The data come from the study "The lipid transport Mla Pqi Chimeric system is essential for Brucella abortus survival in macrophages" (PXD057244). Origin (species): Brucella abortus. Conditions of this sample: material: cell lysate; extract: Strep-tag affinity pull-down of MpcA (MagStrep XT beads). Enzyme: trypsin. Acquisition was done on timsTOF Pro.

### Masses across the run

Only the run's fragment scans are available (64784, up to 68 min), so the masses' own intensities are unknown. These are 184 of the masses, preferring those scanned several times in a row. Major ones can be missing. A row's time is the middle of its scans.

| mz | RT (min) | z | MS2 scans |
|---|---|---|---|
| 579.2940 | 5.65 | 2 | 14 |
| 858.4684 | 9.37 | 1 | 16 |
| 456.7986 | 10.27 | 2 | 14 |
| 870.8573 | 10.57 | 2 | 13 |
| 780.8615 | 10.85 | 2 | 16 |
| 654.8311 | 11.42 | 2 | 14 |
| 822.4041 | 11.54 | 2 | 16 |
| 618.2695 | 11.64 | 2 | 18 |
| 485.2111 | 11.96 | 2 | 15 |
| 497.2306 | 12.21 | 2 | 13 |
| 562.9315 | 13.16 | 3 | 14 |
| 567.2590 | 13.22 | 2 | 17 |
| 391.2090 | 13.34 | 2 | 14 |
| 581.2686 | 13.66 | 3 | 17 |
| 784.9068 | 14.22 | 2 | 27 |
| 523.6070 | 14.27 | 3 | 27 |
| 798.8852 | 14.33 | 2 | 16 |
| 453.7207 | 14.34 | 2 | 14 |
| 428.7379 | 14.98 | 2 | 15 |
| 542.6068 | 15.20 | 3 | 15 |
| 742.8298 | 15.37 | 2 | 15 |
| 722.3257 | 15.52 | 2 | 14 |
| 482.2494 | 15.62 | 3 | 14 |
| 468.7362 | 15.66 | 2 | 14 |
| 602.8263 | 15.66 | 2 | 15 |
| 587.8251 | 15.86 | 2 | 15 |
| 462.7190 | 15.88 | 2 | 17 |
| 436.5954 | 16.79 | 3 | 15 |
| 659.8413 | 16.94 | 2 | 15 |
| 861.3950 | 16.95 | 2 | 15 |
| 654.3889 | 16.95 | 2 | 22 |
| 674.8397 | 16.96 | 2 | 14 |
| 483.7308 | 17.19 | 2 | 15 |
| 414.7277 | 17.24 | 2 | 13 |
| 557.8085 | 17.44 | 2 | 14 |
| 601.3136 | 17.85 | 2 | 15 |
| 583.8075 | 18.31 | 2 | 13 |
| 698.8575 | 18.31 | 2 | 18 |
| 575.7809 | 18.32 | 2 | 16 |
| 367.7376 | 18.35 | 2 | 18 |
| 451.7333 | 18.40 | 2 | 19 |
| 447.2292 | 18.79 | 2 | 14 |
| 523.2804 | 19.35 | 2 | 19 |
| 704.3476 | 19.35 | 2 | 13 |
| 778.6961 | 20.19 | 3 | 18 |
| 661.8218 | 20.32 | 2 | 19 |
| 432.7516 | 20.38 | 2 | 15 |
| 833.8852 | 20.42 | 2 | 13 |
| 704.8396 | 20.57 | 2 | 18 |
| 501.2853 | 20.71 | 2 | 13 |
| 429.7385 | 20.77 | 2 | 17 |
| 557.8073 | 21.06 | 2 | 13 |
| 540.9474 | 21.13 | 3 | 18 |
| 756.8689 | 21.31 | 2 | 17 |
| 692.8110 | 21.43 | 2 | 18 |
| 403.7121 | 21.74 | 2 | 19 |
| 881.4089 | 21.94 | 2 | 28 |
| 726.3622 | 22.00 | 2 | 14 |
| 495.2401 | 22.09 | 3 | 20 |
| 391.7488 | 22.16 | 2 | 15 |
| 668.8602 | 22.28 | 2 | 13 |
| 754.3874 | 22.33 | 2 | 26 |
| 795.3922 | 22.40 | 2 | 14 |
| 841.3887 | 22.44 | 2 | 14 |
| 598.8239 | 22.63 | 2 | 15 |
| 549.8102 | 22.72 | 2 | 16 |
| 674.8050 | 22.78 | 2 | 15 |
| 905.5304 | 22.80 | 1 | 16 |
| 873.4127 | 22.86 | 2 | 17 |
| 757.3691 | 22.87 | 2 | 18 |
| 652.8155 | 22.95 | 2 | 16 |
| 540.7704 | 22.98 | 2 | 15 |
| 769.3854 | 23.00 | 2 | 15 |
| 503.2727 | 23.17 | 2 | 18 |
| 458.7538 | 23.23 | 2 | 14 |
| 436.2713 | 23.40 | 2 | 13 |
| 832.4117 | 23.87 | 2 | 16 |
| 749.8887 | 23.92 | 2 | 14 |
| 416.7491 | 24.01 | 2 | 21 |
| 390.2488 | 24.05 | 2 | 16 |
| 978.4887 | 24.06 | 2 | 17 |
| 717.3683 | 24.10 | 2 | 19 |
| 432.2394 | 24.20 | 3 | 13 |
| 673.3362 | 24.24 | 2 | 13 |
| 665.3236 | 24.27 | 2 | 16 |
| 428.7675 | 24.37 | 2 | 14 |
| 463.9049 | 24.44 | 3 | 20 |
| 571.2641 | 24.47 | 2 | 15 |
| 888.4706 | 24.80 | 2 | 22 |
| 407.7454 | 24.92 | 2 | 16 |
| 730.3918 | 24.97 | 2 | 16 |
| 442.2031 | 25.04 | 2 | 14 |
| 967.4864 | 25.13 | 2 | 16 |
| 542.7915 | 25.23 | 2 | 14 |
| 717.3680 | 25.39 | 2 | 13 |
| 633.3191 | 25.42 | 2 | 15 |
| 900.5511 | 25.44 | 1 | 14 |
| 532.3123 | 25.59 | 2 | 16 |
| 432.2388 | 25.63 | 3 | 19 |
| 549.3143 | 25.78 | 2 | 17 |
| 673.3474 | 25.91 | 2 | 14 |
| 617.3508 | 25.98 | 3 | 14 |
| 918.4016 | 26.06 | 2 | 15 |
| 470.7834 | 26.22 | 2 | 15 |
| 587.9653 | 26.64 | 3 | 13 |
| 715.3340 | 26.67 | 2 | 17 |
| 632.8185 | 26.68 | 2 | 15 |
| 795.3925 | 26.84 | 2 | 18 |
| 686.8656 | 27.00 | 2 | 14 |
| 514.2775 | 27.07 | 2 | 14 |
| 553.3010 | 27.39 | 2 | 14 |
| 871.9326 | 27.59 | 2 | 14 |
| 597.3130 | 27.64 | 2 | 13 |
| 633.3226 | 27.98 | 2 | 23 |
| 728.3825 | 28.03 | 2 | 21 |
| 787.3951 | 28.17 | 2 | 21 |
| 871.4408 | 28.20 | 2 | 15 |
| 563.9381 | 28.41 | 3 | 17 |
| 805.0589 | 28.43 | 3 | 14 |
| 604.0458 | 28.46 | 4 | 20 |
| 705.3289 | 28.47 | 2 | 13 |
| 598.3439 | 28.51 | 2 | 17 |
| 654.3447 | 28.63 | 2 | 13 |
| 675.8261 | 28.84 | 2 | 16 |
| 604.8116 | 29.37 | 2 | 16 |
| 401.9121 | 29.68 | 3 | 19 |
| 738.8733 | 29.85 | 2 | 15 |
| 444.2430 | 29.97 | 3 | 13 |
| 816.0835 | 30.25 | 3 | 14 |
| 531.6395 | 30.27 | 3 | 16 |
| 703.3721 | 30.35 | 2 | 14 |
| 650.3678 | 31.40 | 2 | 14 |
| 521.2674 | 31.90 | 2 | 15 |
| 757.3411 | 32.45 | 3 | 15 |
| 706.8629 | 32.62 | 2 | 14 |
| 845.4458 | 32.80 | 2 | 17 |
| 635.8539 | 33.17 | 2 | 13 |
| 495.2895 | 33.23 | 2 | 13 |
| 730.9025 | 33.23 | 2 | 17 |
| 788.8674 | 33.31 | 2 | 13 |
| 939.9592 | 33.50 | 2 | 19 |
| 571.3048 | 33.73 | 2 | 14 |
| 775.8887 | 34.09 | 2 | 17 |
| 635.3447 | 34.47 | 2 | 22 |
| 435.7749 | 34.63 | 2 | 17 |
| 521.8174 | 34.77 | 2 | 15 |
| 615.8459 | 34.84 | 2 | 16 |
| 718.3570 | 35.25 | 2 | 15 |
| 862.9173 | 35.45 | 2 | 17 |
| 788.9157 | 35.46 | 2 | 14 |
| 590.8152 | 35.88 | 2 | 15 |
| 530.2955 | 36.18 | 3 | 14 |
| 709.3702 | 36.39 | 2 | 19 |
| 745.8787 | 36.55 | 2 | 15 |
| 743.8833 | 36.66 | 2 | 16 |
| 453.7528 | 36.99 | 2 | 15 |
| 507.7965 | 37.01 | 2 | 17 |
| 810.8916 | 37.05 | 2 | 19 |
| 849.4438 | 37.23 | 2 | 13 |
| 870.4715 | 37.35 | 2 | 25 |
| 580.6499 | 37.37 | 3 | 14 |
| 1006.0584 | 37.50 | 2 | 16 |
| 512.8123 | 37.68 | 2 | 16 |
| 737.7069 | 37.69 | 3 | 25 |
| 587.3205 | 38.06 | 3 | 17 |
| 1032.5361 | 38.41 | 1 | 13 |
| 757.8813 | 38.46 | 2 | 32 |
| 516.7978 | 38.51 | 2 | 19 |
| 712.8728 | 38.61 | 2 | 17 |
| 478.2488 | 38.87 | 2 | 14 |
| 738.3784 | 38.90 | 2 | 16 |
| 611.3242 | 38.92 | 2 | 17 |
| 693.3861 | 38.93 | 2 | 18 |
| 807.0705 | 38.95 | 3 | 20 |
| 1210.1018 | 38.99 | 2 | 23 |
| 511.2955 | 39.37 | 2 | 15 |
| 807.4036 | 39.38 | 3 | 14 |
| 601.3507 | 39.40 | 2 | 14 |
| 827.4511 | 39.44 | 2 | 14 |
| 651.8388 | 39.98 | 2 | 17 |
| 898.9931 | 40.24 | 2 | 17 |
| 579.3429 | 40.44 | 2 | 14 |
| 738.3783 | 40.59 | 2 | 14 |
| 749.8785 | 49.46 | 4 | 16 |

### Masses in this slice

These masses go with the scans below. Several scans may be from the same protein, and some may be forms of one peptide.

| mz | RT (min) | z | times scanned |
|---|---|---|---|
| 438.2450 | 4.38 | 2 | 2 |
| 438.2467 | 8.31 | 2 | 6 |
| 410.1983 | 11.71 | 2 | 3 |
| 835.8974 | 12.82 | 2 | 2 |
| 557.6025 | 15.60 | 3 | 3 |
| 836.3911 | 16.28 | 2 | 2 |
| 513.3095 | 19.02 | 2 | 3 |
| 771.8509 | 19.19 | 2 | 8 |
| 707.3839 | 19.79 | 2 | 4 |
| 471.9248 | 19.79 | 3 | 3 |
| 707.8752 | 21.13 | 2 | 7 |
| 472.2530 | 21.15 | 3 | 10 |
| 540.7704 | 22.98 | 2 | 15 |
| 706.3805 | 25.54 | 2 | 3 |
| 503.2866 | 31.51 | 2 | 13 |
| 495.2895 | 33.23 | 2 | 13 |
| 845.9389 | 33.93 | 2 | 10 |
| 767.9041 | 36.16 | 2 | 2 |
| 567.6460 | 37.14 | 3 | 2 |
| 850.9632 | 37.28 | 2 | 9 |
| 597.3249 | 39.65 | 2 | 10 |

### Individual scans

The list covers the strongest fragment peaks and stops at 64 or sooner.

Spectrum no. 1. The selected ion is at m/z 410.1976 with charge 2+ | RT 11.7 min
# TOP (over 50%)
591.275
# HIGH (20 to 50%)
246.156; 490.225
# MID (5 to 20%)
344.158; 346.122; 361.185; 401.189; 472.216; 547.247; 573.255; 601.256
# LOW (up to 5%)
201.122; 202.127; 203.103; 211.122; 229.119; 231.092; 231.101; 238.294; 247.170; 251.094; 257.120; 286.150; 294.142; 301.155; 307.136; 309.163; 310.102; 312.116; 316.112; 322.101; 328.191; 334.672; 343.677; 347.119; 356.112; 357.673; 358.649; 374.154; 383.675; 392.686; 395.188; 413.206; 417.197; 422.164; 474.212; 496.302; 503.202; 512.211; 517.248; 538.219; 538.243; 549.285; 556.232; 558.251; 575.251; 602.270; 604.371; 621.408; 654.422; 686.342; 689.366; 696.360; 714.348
Ions assigned: 246.16 y2, 361.19 y3, 490.23 y4, 591.28 y5, 229.12 b2, 344.16 y3-NH3, 472.22 y4-H2O, 686.34 y6-H2O, 343.68 y6-H2O²⁺, 556.23 b5-H2O, 201.12 a2, 401.19 prec-H2O²⁺, 316.11 internal EDA
Suggested sequence: DLTEDAR (98%)
Protein: Chaperone protein ClpB (clpB, Q57B27)

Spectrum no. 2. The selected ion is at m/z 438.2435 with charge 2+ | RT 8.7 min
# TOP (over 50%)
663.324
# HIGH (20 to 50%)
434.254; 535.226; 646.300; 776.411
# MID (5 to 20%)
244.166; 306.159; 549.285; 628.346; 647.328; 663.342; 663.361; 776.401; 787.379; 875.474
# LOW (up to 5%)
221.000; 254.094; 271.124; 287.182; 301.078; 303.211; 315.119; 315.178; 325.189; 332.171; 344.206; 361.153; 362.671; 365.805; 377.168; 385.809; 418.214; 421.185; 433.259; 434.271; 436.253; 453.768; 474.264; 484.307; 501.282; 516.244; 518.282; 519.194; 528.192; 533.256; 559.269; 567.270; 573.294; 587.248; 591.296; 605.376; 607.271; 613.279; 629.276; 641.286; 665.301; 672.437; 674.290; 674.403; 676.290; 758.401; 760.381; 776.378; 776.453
Ions assigned: 303.21 y2, 434.25 y3, 549.29 y4, 663.32 y5, 332.17 y5²⁺, 776.41 y6, 646.30 y5-NH3, 758.40 y6-H2O, 875.47 prec
Suggested sequence: VINDMRK (99%)
Protein: Chaperone protein ClpB (clpB, Q57B27)

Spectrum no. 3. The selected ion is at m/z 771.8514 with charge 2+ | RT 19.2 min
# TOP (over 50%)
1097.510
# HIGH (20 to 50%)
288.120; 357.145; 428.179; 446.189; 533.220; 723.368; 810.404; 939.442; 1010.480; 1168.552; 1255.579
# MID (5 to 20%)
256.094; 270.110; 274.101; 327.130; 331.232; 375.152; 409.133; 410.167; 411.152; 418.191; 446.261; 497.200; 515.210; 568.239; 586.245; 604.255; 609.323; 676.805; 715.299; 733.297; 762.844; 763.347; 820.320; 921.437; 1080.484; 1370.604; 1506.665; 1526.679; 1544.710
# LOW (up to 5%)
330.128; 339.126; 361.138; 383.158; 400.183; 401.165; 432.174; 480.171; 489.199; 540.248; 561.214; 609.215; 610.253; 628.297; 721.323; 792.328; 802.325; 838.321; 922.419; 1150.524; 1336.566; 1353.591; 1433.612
Ions assigned: 331.23 y3, 446.26 y4, 609.32 y5, 723.37 y6, 810.40 y7, 939.44 y8, 1010.48 y9, 1097.51 y10, 1168.55 y11, 1255.58 y12, 628.30 y12²⁺, 1370.60 y13, 721.32 y14²⁺, 288.12 b3, 375.15 b4, 446.19 b5, 533.22 b6, 604.26 b7, 733.30 b8, 820.32 b9, 921.44 y8-H2O, 922.42 y8-NH3, 1080.48 y10-NH3, 540.25 y10-H2O²⁺, 1150.52 y11-H2O, 1353.59 y13-NH3, 676.81 y13-H2O²⁺, 270.11 b3-H2O, 357.15 b4-H2O, 428.18 b5-H2O, 515.21 b6-H2O, 586.25 b7-H2O, 715.30 b8-H2O, 802.33 b9-H2O, 418.19 a5, 762.84 prec-H2O²⁺, 763.35 prec-NH3²⁺, 361.14 internal DSAS, 480.17 internal SNYD
Suggested sequence: TADSASAESNYDALK (99%)
Protein: Chaperone protein ClpB (clpB, Q57B27)

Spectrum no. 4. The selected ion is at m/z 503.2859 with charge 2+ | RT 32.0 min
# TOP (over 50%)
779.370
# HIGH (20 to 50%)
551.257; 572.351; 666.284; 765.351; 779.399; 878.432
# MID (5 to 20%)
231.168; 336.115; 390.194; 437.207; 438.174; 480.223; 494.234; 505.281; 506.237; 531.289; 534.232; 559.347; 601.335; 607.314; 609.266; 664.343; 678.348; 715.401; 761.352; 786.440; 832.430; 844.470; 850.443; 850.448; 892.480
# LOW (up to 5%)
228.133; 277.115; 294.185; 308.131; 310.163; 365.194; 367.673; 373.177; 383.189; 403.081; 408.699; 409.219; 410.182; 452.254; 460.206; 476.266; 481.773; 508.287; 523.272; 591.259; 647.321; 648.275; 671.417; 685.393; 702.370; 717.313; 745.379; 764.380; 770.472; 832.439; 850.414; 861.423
Ions assigned: 494.23 y4, 607.31 y5, 678.35 y6, 779.40 y7, 892.48 y8, 715.40 y7-CH4SO
Suggested sequence: LLTALAM[+15.9949]EK (90%)
Protein: Chaperone protein ClpB (clpB, Q57B27)

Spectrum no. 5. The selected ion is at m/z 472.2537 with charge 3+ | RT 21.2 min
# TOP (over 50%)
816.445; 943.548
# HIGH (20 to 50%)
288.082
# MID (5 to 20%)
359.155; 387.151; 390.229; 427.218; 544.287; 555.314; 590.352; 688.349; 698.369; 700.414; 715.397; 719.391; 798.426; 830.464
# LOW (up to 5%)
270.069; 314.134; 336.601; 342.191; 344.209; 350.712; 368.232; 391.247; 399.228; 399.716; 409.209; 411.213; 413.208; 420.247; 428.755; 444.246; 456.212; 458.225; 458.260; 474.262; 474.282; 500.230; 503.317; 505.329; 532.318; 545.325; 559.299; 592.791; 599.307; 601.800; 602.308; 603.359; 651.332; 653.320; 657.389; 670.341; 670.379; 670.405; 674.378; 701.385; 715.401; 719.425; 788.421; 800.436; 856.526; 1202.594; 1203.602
Ions assigned: 390.23 y3, 503.32 y4, 590.35 y5, 719.39 y6, 816.45 y7, 458.26 y8²⁺, 544.29 y10²⁺, 1202.59 y11, 601.80 y11²⁺, 651.33 y12²⁺, 500.23 b5, 599.31 b6, 701.39 y6-H2O, 798.43 y7-H2O, 399.72 y7-H2O²⁺, 592.79 y11-H2O²⁺, 288.08 internal N[+0.9840]GD, 314.13 internal PES, 387.15 internal VN[+0.9840]GD, 427.22 internal PESL, 444.25 internal SLKD, 555.31 internal PESLK, 670.34 internal PESLKD, 1203.60 y11 isotope
Suggested sequence: IVN[+0.9840]GDVPESLKDK (99%)
Protein: Chaperone protein ClpB (clpB, Q57B27)

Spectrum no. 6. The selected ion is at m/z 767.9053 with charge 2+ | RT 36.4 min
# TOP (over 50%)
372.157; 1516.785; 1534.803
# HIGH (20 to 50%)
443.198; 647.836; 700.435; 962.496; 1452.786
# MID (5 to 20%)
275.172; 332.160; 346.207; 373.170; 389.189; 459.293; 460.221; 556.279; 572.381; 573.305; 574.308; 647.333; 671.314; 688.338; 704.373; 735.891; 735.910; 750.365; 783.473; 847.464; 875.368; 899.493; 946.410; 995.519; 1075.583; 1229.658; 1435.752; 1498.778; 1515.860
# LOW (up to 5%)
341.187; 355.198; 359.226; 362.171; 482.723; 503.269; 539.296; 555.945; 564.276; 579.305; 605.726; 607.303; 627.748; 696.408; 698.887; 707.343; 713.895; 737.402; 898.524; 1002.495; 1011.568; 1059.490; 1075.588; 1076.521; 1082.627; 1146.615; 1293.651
Ions assigned: 275.17 y3, 346.21 y4, 459.29 y5, 572.38 y6, 700.44 y8, 847.46 y9, 962.50 y10, 1075.58 y11, 1146.62 y12, 1293.65 y13, 647.33 y13²⁺, 389.19 b3, 460.22 b4, 573.31 b5, 688.34 b6, 1076.52 b10, 783.47 y9-CH4SO, 1082.63 y12-CH4SO, 1229.66 y13-CH4SO, 372.16 b3-NH3, 443.20 b4-NH3, 556.28 b5-NH3, 671.31 b6-NH3, 875.37 b8-NH3, 946.41 b9-NH3, 1059.49 b10-NH3, 1534.80 prec
Suggested sequence: QLM[+15.9949]ALDM[+15.9949]GALIAGAK (99%)
Protein: Chaperone protein ClpB (clpB, Q57B27)

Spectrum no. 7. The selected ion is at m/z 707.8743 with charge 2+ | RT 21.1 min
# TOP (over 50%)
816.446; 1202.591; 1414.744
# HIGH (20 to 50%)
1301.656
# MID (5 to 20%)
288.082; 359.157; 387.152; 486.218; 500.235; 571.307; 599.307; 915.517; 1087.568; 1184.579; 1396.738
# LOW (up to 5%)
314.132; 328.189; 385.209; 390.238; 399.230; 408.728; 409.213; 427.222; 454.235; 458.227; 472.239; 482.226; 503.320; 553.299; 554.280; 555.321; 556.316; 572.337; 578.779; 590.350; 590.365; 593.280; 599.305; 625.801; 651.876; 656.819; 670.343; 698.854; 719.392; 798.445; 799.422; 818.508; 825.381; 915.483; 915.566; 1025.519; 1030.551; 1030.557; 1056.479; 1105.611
Same neutral mass as scan 5, in a different charge state and at about the same time. The peaks in common include that scan's b5, b6, y3, y4, y5, y6, y7 and y11.
Ions assigned: 390.24 y3, 503.32 y4, 590.35 y5, 719.39 y6, 816.45 y7, 408.73 y7²⁺, 915.52 y8, 1030.55 y9, 1087.57 y10, 1202.59 y11, 1301.66 y12, 328.19 b3, 385.21 b4, 500.24 b5, 599.31 b6, 1025.52 b10, 572.34 y5-H2O, 798.45 y7-H2O, 799.42 y7-NH3, 1184.58 y11-H2O, 593.28 y11-NH3²⁺, 482.23 b5-H2O, 472.24 a5, 571.31 a6, 1414.74 prec, 288.08 internal N[+0.9840]GD, 387.15 internal VN[+0.9840]GD, 427.22 internal PESL, 670.34 internal PESLKD
Suggested sequence: IVN[+0.9840]GDVPESLKDK (99%)
Protein: Chaperone protein ClpB (clpB, Q57B27)

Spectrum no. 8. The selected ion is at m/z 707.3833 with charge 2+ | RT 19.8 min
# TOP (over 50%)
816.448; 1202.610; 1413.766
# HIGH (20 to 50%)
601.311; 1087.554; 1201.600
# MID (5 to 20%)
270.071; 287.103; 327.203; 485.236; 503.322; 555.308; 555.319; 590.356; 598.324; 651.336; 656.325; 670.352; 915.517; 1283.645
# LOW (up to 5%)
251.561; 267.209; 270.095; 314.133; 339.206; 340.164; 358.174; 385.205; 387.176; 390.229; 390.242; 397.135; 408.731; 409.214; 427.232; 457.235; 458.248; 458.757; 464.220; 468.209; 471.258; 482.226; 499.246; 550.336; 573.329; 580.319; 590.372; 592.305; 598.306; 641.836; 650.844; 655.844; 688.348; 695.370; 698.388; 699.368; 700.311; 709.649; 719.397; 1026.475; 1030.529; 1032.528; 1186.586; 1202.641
Compared with scan 7, the neutral mass is about 0.98 Da lighter. Recurring here: that scan's y4, y5, y6, y7, y7²⁺, y8, y9 and y10. Moved by the same mass: scan 7's b3 to 327.20, b5 to 499.25, b6 to 598.32, y11 to 1201.60.
Ions assigned: 390.23 y3, 503.32 y4, 590.36 y5, 719.40 y6, 816.45 y7, 408.73 y7²⁺, 915.52 y8, 1030.53 y9, 1087.55 y10, 1201.60 y11, 601.31 y11²⁺, 650.84 y12²⁺, 327.20 b3, 499.25 b5, 598.32 b6, 695.37 b7, 573.33 y5-NH3, 592.31 y11-H2O²⁺, 1283.65 y12-NH3, 641.84 y12-H2O²⁺, 482.23 b5-NH3, 580.32 b6-H2O, 471.26 a5, 698.39 prec-H2O²⁺, 1413.77 prec, 314.13 internal PES, 555.32 internal PESLK
Suggested sequence: IVNGDVPESLKDK (99%)
Protein: Chaperone protein ClpB (clpB, Q57B27)

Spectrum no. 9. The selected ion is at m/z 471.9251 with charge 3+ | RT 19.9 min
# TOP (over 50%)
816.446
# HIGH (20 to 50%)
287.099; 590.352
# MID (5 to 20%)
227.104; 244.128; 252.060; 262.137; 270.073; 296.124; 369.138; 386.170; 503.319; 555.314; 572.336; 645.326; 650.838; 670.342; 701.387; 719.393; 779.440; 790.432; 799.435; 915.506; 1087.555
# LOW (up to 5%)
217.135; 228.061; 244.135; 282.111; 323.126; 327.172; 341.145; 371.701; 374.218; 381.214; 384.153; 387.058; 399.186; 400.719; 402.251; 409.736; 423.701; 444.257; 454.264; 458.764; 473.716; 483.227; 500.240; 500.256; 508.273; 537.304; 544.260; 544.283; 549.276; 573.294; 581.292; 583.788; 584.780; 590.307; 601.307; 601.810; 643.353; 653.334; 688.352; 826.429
Same neutral mass as scan 8, in a different charge state and at about the same time. Recurring here: scan 8's y4, y5, y6, y7, y8, y10, y11²⁺ and y12²⁺.
Ions assigned: 262.14 y2, 503.32 y4, 590.35 y5, 719.39 y6, 816.45 y7, 915.51 y8, 1087.56 y10, 544.28 y10²⁺, 601.31 y11²⁺, 650.84 y12²⁺, 244.13 y2-H2O, 572.34 y5-H2O, 701.39 y6-H2O, 581.29 b6-NH3, 227.10 internal PE, 287.10 internal NGD, 555.31 internal PESLK, 670.34 internal PESLKD, 601.81 y11²⁺ isotope
Suggested sequence: IVNGDVPESLKDK (99%)
Protein: Chaperone protein ClpB (clpB, Q57B27)

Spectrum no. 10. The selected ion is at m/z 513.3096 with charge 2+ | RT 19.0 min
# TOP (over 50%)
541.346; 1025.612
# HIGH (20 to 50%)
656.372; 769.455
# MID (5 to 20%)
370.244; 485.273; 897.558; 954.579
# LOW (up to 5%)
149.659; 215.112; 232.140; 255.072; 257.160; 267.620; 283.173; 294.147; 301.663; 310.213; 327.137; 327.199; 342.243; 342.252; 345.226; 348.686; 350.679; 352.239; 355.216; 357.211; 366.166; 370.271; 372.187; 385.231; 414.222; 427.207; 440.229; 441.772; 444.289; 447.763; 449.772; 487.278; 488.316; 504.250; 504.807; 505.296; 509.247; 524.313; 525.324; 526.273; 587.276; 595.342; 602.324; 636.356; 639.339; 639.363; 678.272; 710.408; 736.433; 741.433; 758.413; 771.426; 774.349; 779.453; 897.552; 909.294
Ions assigned: 232.14 y2, 345.23 y3, 444.29 y4, 541.35 y5, 656.37 y6, 769.46 y7, 385.23 y7²⁺, 897.55 y8, 954.58 y9, 257.16 b3, 370.24 b4, 485.27 b5, 215.11 y2-NH3, 524.31 y5-NH3, 639.34 y6-NH3, 342.25 a4, 1025.61 prec, 310.21 internal PVI, 357.21 internal KLD
Suggested sequence: AGKLDPVIGR (99%)
Protein: Chaperone protein ClpB (clpB, Q57B27)

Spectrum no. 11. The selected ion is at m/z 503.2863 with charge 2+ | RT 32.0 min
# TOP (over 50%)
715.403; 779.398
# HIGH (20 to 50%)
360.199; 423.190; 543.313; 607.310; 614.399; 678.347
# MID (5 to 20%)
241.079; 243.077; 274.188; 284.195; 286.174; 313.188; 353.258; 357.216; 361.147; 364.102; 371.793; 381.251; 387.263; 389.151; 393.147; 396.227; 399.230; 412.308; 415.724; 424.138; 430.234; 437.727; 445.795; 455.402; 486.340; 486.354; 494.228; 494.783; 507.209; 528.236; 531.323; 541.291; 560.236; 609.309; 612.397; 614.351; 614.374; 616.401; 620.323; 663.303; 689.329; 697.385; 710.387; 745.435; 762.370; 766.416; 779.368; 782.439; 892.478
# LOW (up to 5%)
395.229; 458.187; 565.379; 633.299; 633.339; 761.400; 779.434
Same precursor as scan 4 and at about the same time. Recurring here: that scan's y4, y5, y6, y7 and y8.
Ions assigned: 423.19 y3, 494.23 y4, 607.31 y5, 678.35 y6, 779.40 y7, 892.48 y8, 543.31 y5-CH4SO, 614.35 y6-CH4SO, 762.37 y7-NH3, 381.25 b4-H2O, 286.17 internal LTA
Suggested sequence: LLTALAM[+15.9949]EK (99%)
Protein: Chaperone protein ClpB (clpB, Q57B27)

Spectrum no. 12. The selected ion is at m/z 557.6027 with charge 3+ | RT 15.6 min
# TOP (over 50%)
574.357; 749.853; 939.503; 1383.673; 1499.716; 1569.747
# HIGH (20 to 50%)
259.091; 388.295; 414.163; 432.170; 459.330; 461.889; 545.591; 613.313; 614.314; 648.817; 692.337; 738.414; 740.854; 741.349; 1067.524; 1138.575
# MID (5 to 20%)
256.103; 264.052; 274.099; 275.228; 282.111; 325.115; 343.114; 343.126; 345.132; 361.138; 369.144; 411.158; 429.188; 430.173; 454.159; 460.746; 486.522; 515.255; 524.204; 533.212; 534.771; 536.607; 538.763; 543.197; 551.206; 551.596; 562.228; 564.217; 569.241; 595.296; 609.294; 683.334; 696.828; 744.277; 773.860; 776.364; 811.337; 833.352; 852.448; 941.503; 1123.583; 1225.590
Compared with scan 3, the neutral mass is about 128.10 Da heavier. Recurring here: that scan's b6. Shifted by that mass: that scan's y3 to 459.33 (y4 here), y4 to 574.36 (y5 here), y8 to 1067.52 (y9 here), y9 to 1138.58 (y10 here), y10 to 1225.59 (y11 here).
Ions assigned: 388.30 y3, 459.33 y4, 574.36 y5, 1067.52 y9, 1138.58 y10, 1225.59 y11, 613.31 y11²⁺, 648.82 y12²⁺, 1383.67 y13, 692.34 y13²⁺, 749.85 y14²⁺, 1569.75 y15, 533.21 b6, 460.75 y8-H2O²⁺, 683.33 y13-H2O²⁺, 740.85 y14-H2O²⁺, 741.35 y14-NH3²⁺, 776.36 y15-H2O²⁺, 551.60 prec-H2O³⁺, 361.14 internal DSAS
Suggested sequence: TADSASAESNYDALKK (99%)
Protein: Chaperone protein ClpB (clpB, Q57B27)

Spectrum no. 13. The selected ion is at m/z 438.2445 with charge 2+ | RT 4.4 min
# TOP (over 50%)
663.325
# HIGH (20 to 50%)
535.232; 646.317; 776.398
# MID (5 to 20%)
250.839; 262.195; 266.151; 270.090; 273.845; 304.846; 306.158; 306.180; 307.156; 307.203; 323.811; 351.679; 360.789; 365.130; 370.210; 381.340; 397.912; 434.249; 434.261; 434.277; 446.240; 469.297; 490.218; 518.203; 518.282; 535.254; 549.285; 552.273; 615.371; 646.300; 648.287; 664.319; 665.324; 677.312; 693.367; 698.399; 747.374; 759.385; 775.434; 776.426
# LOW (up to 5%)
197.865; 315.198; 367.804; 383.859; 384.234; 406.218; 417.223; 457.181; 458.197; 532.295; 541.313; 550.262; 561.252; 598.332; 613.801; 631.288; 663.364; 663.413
The same precursor as scan 2, but 4 min earlier. Recurring here: scan 2's y3, y4, y5 and y6.
Ions assigned: 434.25 y3, 549.29 y4, 663.33 y5, 776.40 y6, 417.22 y3-NH3, 646.30 y5-NH3, 759.39 y6-NH3
Suggested sequence: VINDMRK (98%)
Protein: Chaperone protein ClpB (clpB, Q57B27)

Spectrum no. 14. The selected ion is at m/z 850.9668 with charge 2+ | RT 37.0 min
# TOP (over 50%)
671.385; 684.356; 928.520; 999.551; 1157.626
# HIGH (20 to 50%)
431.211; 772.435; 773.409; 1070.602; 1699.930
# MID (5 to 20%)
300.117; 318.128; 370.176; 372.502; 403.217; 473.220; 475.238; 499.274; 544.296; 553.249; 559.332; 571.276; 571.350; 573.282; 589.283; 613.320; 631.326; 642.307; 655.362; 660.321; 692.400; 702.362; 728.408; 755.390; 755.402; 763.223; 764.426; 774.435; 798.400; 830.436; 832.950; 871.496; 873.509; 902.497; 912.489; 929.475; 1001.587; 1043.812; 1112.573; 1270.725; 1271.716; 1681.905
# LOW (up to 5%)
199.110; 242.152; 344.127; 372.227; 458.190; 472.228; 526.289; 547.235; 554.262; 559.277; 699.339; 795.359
Ions assigned: 671.39 y6, 772.44 y7, 871.50 y8, 928.52 y9, 999.55 y10, 1070.60 y11, 1157.63 y12, 1270.73 y13, 692.40 y14²⁺, 318.13 b3, 431.21 b4, 544.30 b5, 631.33 b6, 702.36 b7, 773.41 b8, 830.44 b9, 929.48 b10, 755.40 y7-NH3, 300.12 b3-H2O, 526.29 b5-H2O, 613.32 b6-H2O, 684.36 b7-H2O, 755.39 b8-H2O, 403.22 a4
Suggested sequence: TSEILSAAGVTPTALNR (99%)
Protein: Chaperone protein ClpB (clpB, Q57B27)

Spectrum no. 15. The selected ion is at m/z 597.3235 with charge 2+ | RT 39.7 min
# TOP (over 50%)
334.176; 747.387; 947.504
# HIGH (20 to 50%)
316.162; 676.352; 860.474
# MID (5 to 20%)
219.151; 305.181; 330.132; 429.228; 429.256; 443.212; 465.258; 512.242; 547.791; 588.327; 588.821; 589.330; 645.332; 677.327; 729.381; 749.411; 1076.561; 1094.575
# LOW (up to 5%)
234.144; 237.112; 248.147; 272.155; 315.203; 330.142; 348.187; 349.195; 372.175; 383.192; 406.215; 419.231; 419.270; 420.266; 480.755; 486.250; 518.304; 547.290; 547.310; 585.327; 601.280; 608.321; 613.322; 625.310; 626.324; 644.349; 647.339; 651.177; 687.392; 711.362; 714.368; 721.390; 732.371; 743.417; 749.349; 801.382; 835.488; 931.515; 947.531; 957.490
Ions assigned: 234.14 y2, 305.18 y3, 547.31 y5, 676.35 y6, 747.39 y7, 860.47 y8, 947.50 y9, 1094.58 y10, 547.79 y10²⁺, 334.18 b3, 518.30 b5, 647.34 b6, 729.38 y7-H2O, 1076.56 y10-H2O, 316.16 b3-H2O, 219.15 a2, 330.13 internal AEE, 372.18 internal EEL, 419.23 internal FSLA, 443.21 internal LAEE
Suggested sequence: VFSLAEELASK (99%)
Protein: Chaperone protein ClpB (clpB, Q57B27)

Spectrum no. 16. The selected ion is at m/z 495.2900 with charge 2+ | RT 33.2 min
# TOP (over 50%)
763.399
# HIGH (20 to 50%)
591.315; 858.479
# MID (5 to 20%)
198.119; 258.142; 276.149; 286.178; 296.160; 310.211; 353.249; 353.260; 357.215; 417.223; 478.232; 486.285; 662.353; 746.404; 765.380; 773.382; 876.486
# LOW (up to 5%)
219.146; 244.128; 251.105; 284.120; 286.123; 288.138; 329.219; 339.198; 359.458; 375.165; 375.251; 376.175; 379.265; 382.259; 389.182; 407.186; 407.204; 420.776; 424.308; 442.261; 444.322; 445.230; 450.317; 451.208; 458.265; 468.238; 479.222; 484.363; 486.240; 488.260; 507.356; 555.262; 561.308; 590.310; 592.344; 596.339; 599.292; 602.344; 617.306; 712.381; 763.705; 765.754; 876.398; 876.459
Against scan 4, the neutral mass is about 15.99 Da lighter. Shifted by that mass: scan 4's y4 to 478.23, y5 to 591.32, y6 to 662.35, y7 to 763.40, y8 to 876.49.
Ions assigned: 478.23 y4, 591.32 y5, 296.16 y5²⁺, 662.35 y6, 763.40 y7, 876.49 y8, 258.14 y2-H2O, 389.18 y3-H2O, 858.48 y8-H2O, 310.21 b3-H2O, 486.29 prec-H2O²⁺, 286.18 internal LTA, 357.22 internal TALA
Suggested sequence: LLTALAMEK (99%)
Protein: Chaperone protein ClpB (clpB, Q57B27)

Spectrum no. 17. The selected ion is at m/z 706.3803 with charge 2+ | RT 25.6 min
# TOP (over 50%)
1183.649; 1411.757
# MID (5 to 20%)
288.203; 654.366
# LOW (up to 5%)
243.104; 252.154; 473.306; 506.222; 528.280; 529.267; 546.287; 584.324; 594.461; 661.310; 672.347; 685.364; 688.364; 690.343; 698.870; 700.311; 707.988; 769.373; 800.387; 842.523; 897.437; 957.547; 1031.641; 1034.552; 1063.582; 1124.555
Ions assigned: 288.20 y2, 546.29 y4, 661.31 y5, 1183.65 y10, 1124.56 b10, 528.28 y4-H2O, 800.39 y6-NH3, 1411.76 prec
Suggested sequence: LDPVIGRDEEIR (90%)
Protein: Chaperone protein ClpB (clpB, Q57B27)

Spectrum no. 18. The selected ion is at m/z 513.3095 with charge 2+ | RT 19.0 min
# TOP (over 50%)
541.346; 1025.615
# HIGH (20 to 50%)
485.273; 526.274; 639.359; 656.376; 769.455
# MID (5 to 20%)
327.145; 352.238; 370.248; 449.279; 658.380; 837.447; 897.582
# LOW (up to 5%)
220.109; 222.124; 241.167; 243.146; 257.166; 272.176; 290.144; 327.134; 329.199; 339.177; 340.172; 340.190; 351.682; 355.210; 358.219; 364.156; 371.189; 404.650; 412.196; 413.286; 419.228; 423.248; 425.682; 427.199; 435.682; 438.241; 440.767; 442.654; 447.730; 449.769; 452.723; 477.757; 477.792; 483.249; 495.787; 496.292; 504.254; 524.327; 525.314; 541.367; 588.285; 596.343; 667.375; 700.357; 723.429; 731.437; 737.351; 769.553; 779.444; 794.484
The same precursor as scan 10 and at about the same time. The peaks in common include that scan's b3, b4, b5, y5, y6 and y7.
Ions assigned: 541.35 y5, 656.38 y6, 769.46 y7, 449.28 y8²⁺, 477.79 y9²⁺, 257.17 b3, 370.25 b4, 485.27 b5, 794.48 b8, 524.33 y5-NH3, 440.77 y8-NH3²⁺, 352.24 b4-H2O, 1025.62 prec
Suggested sequence: AGKLDPVIGR (99%)
Protein: Chaperone protein ClpB (clpB, Q57B27)

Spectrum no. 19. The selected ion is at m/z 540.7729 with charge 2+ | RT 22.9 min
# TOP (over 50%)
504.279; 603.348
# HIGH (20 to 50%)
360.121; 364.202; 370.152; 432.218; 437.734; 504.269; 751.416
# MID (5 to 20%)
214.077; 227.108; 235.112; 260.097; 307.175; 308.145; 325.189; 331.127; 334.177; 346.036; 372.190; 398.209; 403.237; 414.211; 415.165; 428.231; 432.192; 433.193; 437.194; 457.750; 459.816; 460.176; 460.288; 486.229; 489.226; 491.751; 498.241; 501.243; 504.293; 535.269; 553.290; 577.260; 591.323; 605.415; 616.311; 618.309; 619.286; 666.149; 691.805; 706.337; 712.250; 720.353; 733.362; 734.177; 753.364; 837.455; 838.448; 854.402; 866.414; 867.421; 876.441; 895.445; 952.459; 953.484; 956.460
Ions assigned: 403.24 y3, 504.28 y4, 603.35 y5, 837.46 y7, 952.46 y8, 331.13 b4, 577.26 b6, 460.18 b5-H2O, 334.18 internal SFV
Suggested sequence: AGDSFVTVER (99%)
Protein: Chaperone protein ClpB (clpB, Q57B27)

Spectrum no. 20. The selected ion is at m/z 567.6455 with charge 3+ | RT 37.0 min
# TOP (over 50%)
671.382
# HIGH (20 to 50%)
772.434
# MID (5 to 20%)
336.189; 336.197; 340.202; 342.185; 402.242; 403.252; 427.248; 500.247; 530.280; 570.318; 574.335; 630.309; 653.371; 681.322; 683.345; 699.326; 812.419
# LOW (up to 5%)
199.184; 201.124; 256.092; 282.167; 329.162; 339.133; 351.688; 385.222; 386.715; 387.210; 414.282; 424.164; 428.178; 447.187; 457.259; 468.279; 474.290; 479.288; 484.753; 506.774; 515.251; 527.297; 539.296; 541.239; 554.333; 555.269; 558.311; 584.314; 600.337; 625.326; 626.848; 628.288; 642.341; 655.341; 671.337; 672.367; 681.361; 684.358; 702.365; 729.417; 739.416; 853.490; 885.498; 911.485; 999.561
Same neutral mass as scan 14, at another charge and at about the same time. The peaks in common include scan 14's b7, y6, y7 and y10.
Ions assigned: 402.24 y3, 574.34 y5, 671.38 y6, 336.20 y6²⁺, 772.43 y7, 386.72 y7²⁺, 999.56 y10, 702.37 b7, 385.22 y3-NH3, 653.37 y6-H2O, 853.49 y8-H2O, 427.25 y8-H2O²⁺, 527.30 y11-NH3²⁺, 570.32 y12-H2O²⁺, 626.85 y13-H2O²⁺, 684.36 b7-H2O, 812.42 b9-H2O, 911.49 b10-H2O, 201.12 internal LS
Suggested sequence: TSEILSAAGVTPTALNR (90%)
Protein: Chaperone protein ClpB (clpB, Q57B27)

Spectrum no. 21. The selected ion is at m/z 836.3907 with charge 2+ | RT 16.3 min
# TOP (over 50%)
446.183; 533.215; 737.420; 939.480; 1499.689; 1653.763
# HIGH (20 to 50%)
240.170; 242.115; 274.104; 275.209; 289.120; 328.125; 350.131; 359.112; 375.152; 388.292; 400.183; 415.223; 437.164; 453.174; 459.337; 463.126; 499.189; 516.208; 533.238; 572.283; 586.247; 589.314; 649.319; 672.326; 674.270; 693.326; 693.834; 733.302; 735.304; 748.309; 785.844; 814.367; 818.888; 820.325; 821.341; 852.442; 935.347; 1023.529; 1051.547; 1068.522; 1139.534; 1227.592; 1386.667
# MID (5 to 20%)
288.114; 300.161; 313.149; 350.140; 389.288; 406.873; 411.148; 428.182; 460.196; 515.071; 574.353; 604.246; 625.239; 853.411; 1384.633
Compared with scan 12, the neutral mass is about 0.98 Da heavier. Shared peaks include scan 12's b6, y3, y4 and y5. Shifted by that mass, divided by the ion's charge: that scan's y9 to 1068.52, y12²⁺ to 649.32, y13 to 1384.63.
Ions assigned: 275.21 y2, 388.29 y3, 459.34 y4, 574.35 y5, 737.42 y6, 852.44 y7, 939.48 y8, 1068.52 y9, 649.32 y12²⁺, 1384.63 y13, 1499.69 y14, 288.11 b3, 375.15 b4, 446.18 b5, 533.22 b6, 604.25 b7, 733.30 b8, 820.33 b9, 935.35 b10, 428.18 b5-H2O, 586.25 b7-H2O, 274.10 internal ADS
Suggested sequence: TADSASAESN[+0.9840]YDALKK (99%)
Protein: Chaperone protein ClpB (clpB, Q57B27)

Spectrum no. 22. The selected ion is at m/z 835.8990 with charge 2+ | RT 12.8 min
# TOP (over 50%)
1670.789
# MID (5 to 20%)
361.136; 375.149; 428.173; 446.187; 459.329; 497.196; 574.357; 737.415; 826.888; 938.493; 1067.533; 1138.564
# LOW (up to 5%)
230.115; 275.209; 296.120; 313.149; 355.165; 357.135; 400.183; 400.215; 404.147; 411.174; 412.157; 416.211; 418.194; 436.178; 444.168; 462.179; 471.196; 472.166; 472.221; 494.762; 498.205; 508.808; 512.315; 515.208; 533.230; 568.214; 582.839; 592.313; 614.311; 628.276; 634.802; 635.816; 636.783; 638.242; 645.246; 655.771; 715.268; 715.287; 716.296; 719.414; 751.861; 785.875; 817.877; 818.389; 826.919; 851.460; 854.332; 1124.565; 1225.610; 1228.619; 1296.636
Same neutral mass as scan 12, at another charge, but 3 min earlier. Recurring here: that scan's y4, y5, y9, y10 and y11.
Ions assigned: 275.21 y2, 459.33 y4, 574.36 y5, 737.42 y6, 851.46 y7, 938.49 y8, 1067.53 y9, 1138.56 y10, 1225.61 y11, 1296.64 y12, 375.15 b4, 446.19 b5, 533.23 b6, 719.41 y6-H2O, 357.14 b4-H2O, 428.17 b5-H2O, 515.21 b6-H2O, 715.29 b8-H2O, 418.19 a5, 826.89 prec-H2O²⁺, 1670.79 prec, 230.12 internal ASA, 361.14 internal DSAS
Suggested sequence: TADSASAESNYDALKK (99%)
Protein: Chaperone protein ClpB (clpB, Q57B27)

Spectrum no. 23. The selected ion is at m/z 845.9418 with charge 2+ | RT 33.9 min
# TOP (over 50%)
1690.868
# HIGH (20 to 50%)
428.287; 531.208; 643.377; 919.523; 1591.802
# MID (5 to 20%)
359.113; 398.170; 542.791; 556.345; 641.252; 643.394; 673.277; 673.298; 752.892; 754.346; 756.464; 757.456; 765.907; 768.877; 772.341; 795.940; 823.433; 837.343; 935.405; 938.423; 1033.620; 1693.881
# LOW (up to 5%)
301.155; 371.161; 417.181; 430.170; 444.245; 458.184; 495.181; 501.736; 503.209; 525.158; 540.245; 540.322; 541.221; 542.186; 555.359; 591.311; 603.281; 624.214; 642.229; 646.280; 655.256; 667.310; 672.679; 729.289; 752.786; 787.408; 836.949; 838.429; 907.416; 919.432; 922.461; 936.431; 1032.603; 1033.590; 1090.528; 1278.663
Ions assigned: 428.29 y4, 556.35 y5, 643.38 y6, 756.46 y7, 919.52 y8, 1032.60 y9, 752.89 y14²⁺, 1591.80 y15, 301.16 b4, 531.21 b6, 772.34 b8, 935.41 b9, 787.41 y15-H2O²⁺, 398.17 b5-H2O, 641.25 b7-H2O, 642.23 b7-NH3, 754.35 b8-H2O, 503.21 a6, 907.42 a9, 1690.87 prec
Suggested sequence: VSGGN[+0.9840]DQLYLSQPLAK (90%)
Protein: Chaperone protein ClpB (clpB, Q57B27)

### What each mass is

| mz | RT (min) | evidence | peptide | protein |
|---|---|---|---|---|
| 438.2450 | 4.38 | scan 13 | VINDMRK | clpB |
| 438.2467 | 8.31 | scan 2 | VINDMRK | clpB |
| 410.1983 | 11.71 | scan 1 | DLTEDAR | clpB |
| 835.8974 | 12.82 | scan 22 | TADSASAESNYDALKK | clpB |
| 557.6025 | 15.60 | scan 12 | TADSASAESNYDALKK | clpB |
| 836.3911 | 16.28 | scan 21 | TADSASAESN[+0.9840]YDALKK | clpB |
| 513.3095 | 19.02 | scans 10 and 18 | AGKLDPVIGR | clpB |
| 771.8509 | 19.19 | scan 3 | TADSASAESNYDALK | clpB |
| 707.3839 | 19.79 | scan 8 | IVNGDVPESLKDK | clpB |
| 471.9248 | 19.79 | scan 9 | IVNGDVPESLKDK | clpB |
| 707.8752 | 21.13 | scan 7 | IVN[+0.9840]GDVPESLKDK | clpB |
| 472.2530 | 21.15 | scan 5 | IVN[+0.9840]GDVPESLKDK | clpB |
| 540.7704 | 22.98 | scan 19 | AGDSFVTVER | clpB |
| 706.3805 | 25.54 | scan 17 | LDPVIGRDEEIR | clpB |
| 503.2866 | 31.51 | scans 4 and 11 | LLTALAM[+15.9949]EK | clpB |
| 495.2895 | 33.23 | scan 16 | LLTALAMEK | clpB |
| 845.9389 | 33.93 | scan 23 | VSGGN[+0.9840]DQLYLSQPLAK | clpB |
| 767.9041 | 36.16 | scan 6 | QLM[+15.9949]ALDM[+15.9949]GALIAGAK | clpB |
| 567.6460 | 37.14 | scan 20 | TSEILSAAGVTPTALNR | clpB |
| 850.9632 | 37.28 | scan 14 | TSEILSAAGVTPTALNR | clpB |
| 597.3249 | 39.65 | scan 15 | VFSLAEELASK | clpB |

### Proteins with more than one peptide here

- Scans 1, 2, 3, 4, 5, 6, 7, 8, 9, 10, 11, 12, 13, 14, 15, 16, 17, 18, 19, 20, 21, 22 and 23: 13 peptides of Chaperone protein ClpB (clpB, Q57B27). These scans cover residues 74-119, 123-146, 149-164, 168-189 and 224-251 of its 874 residues.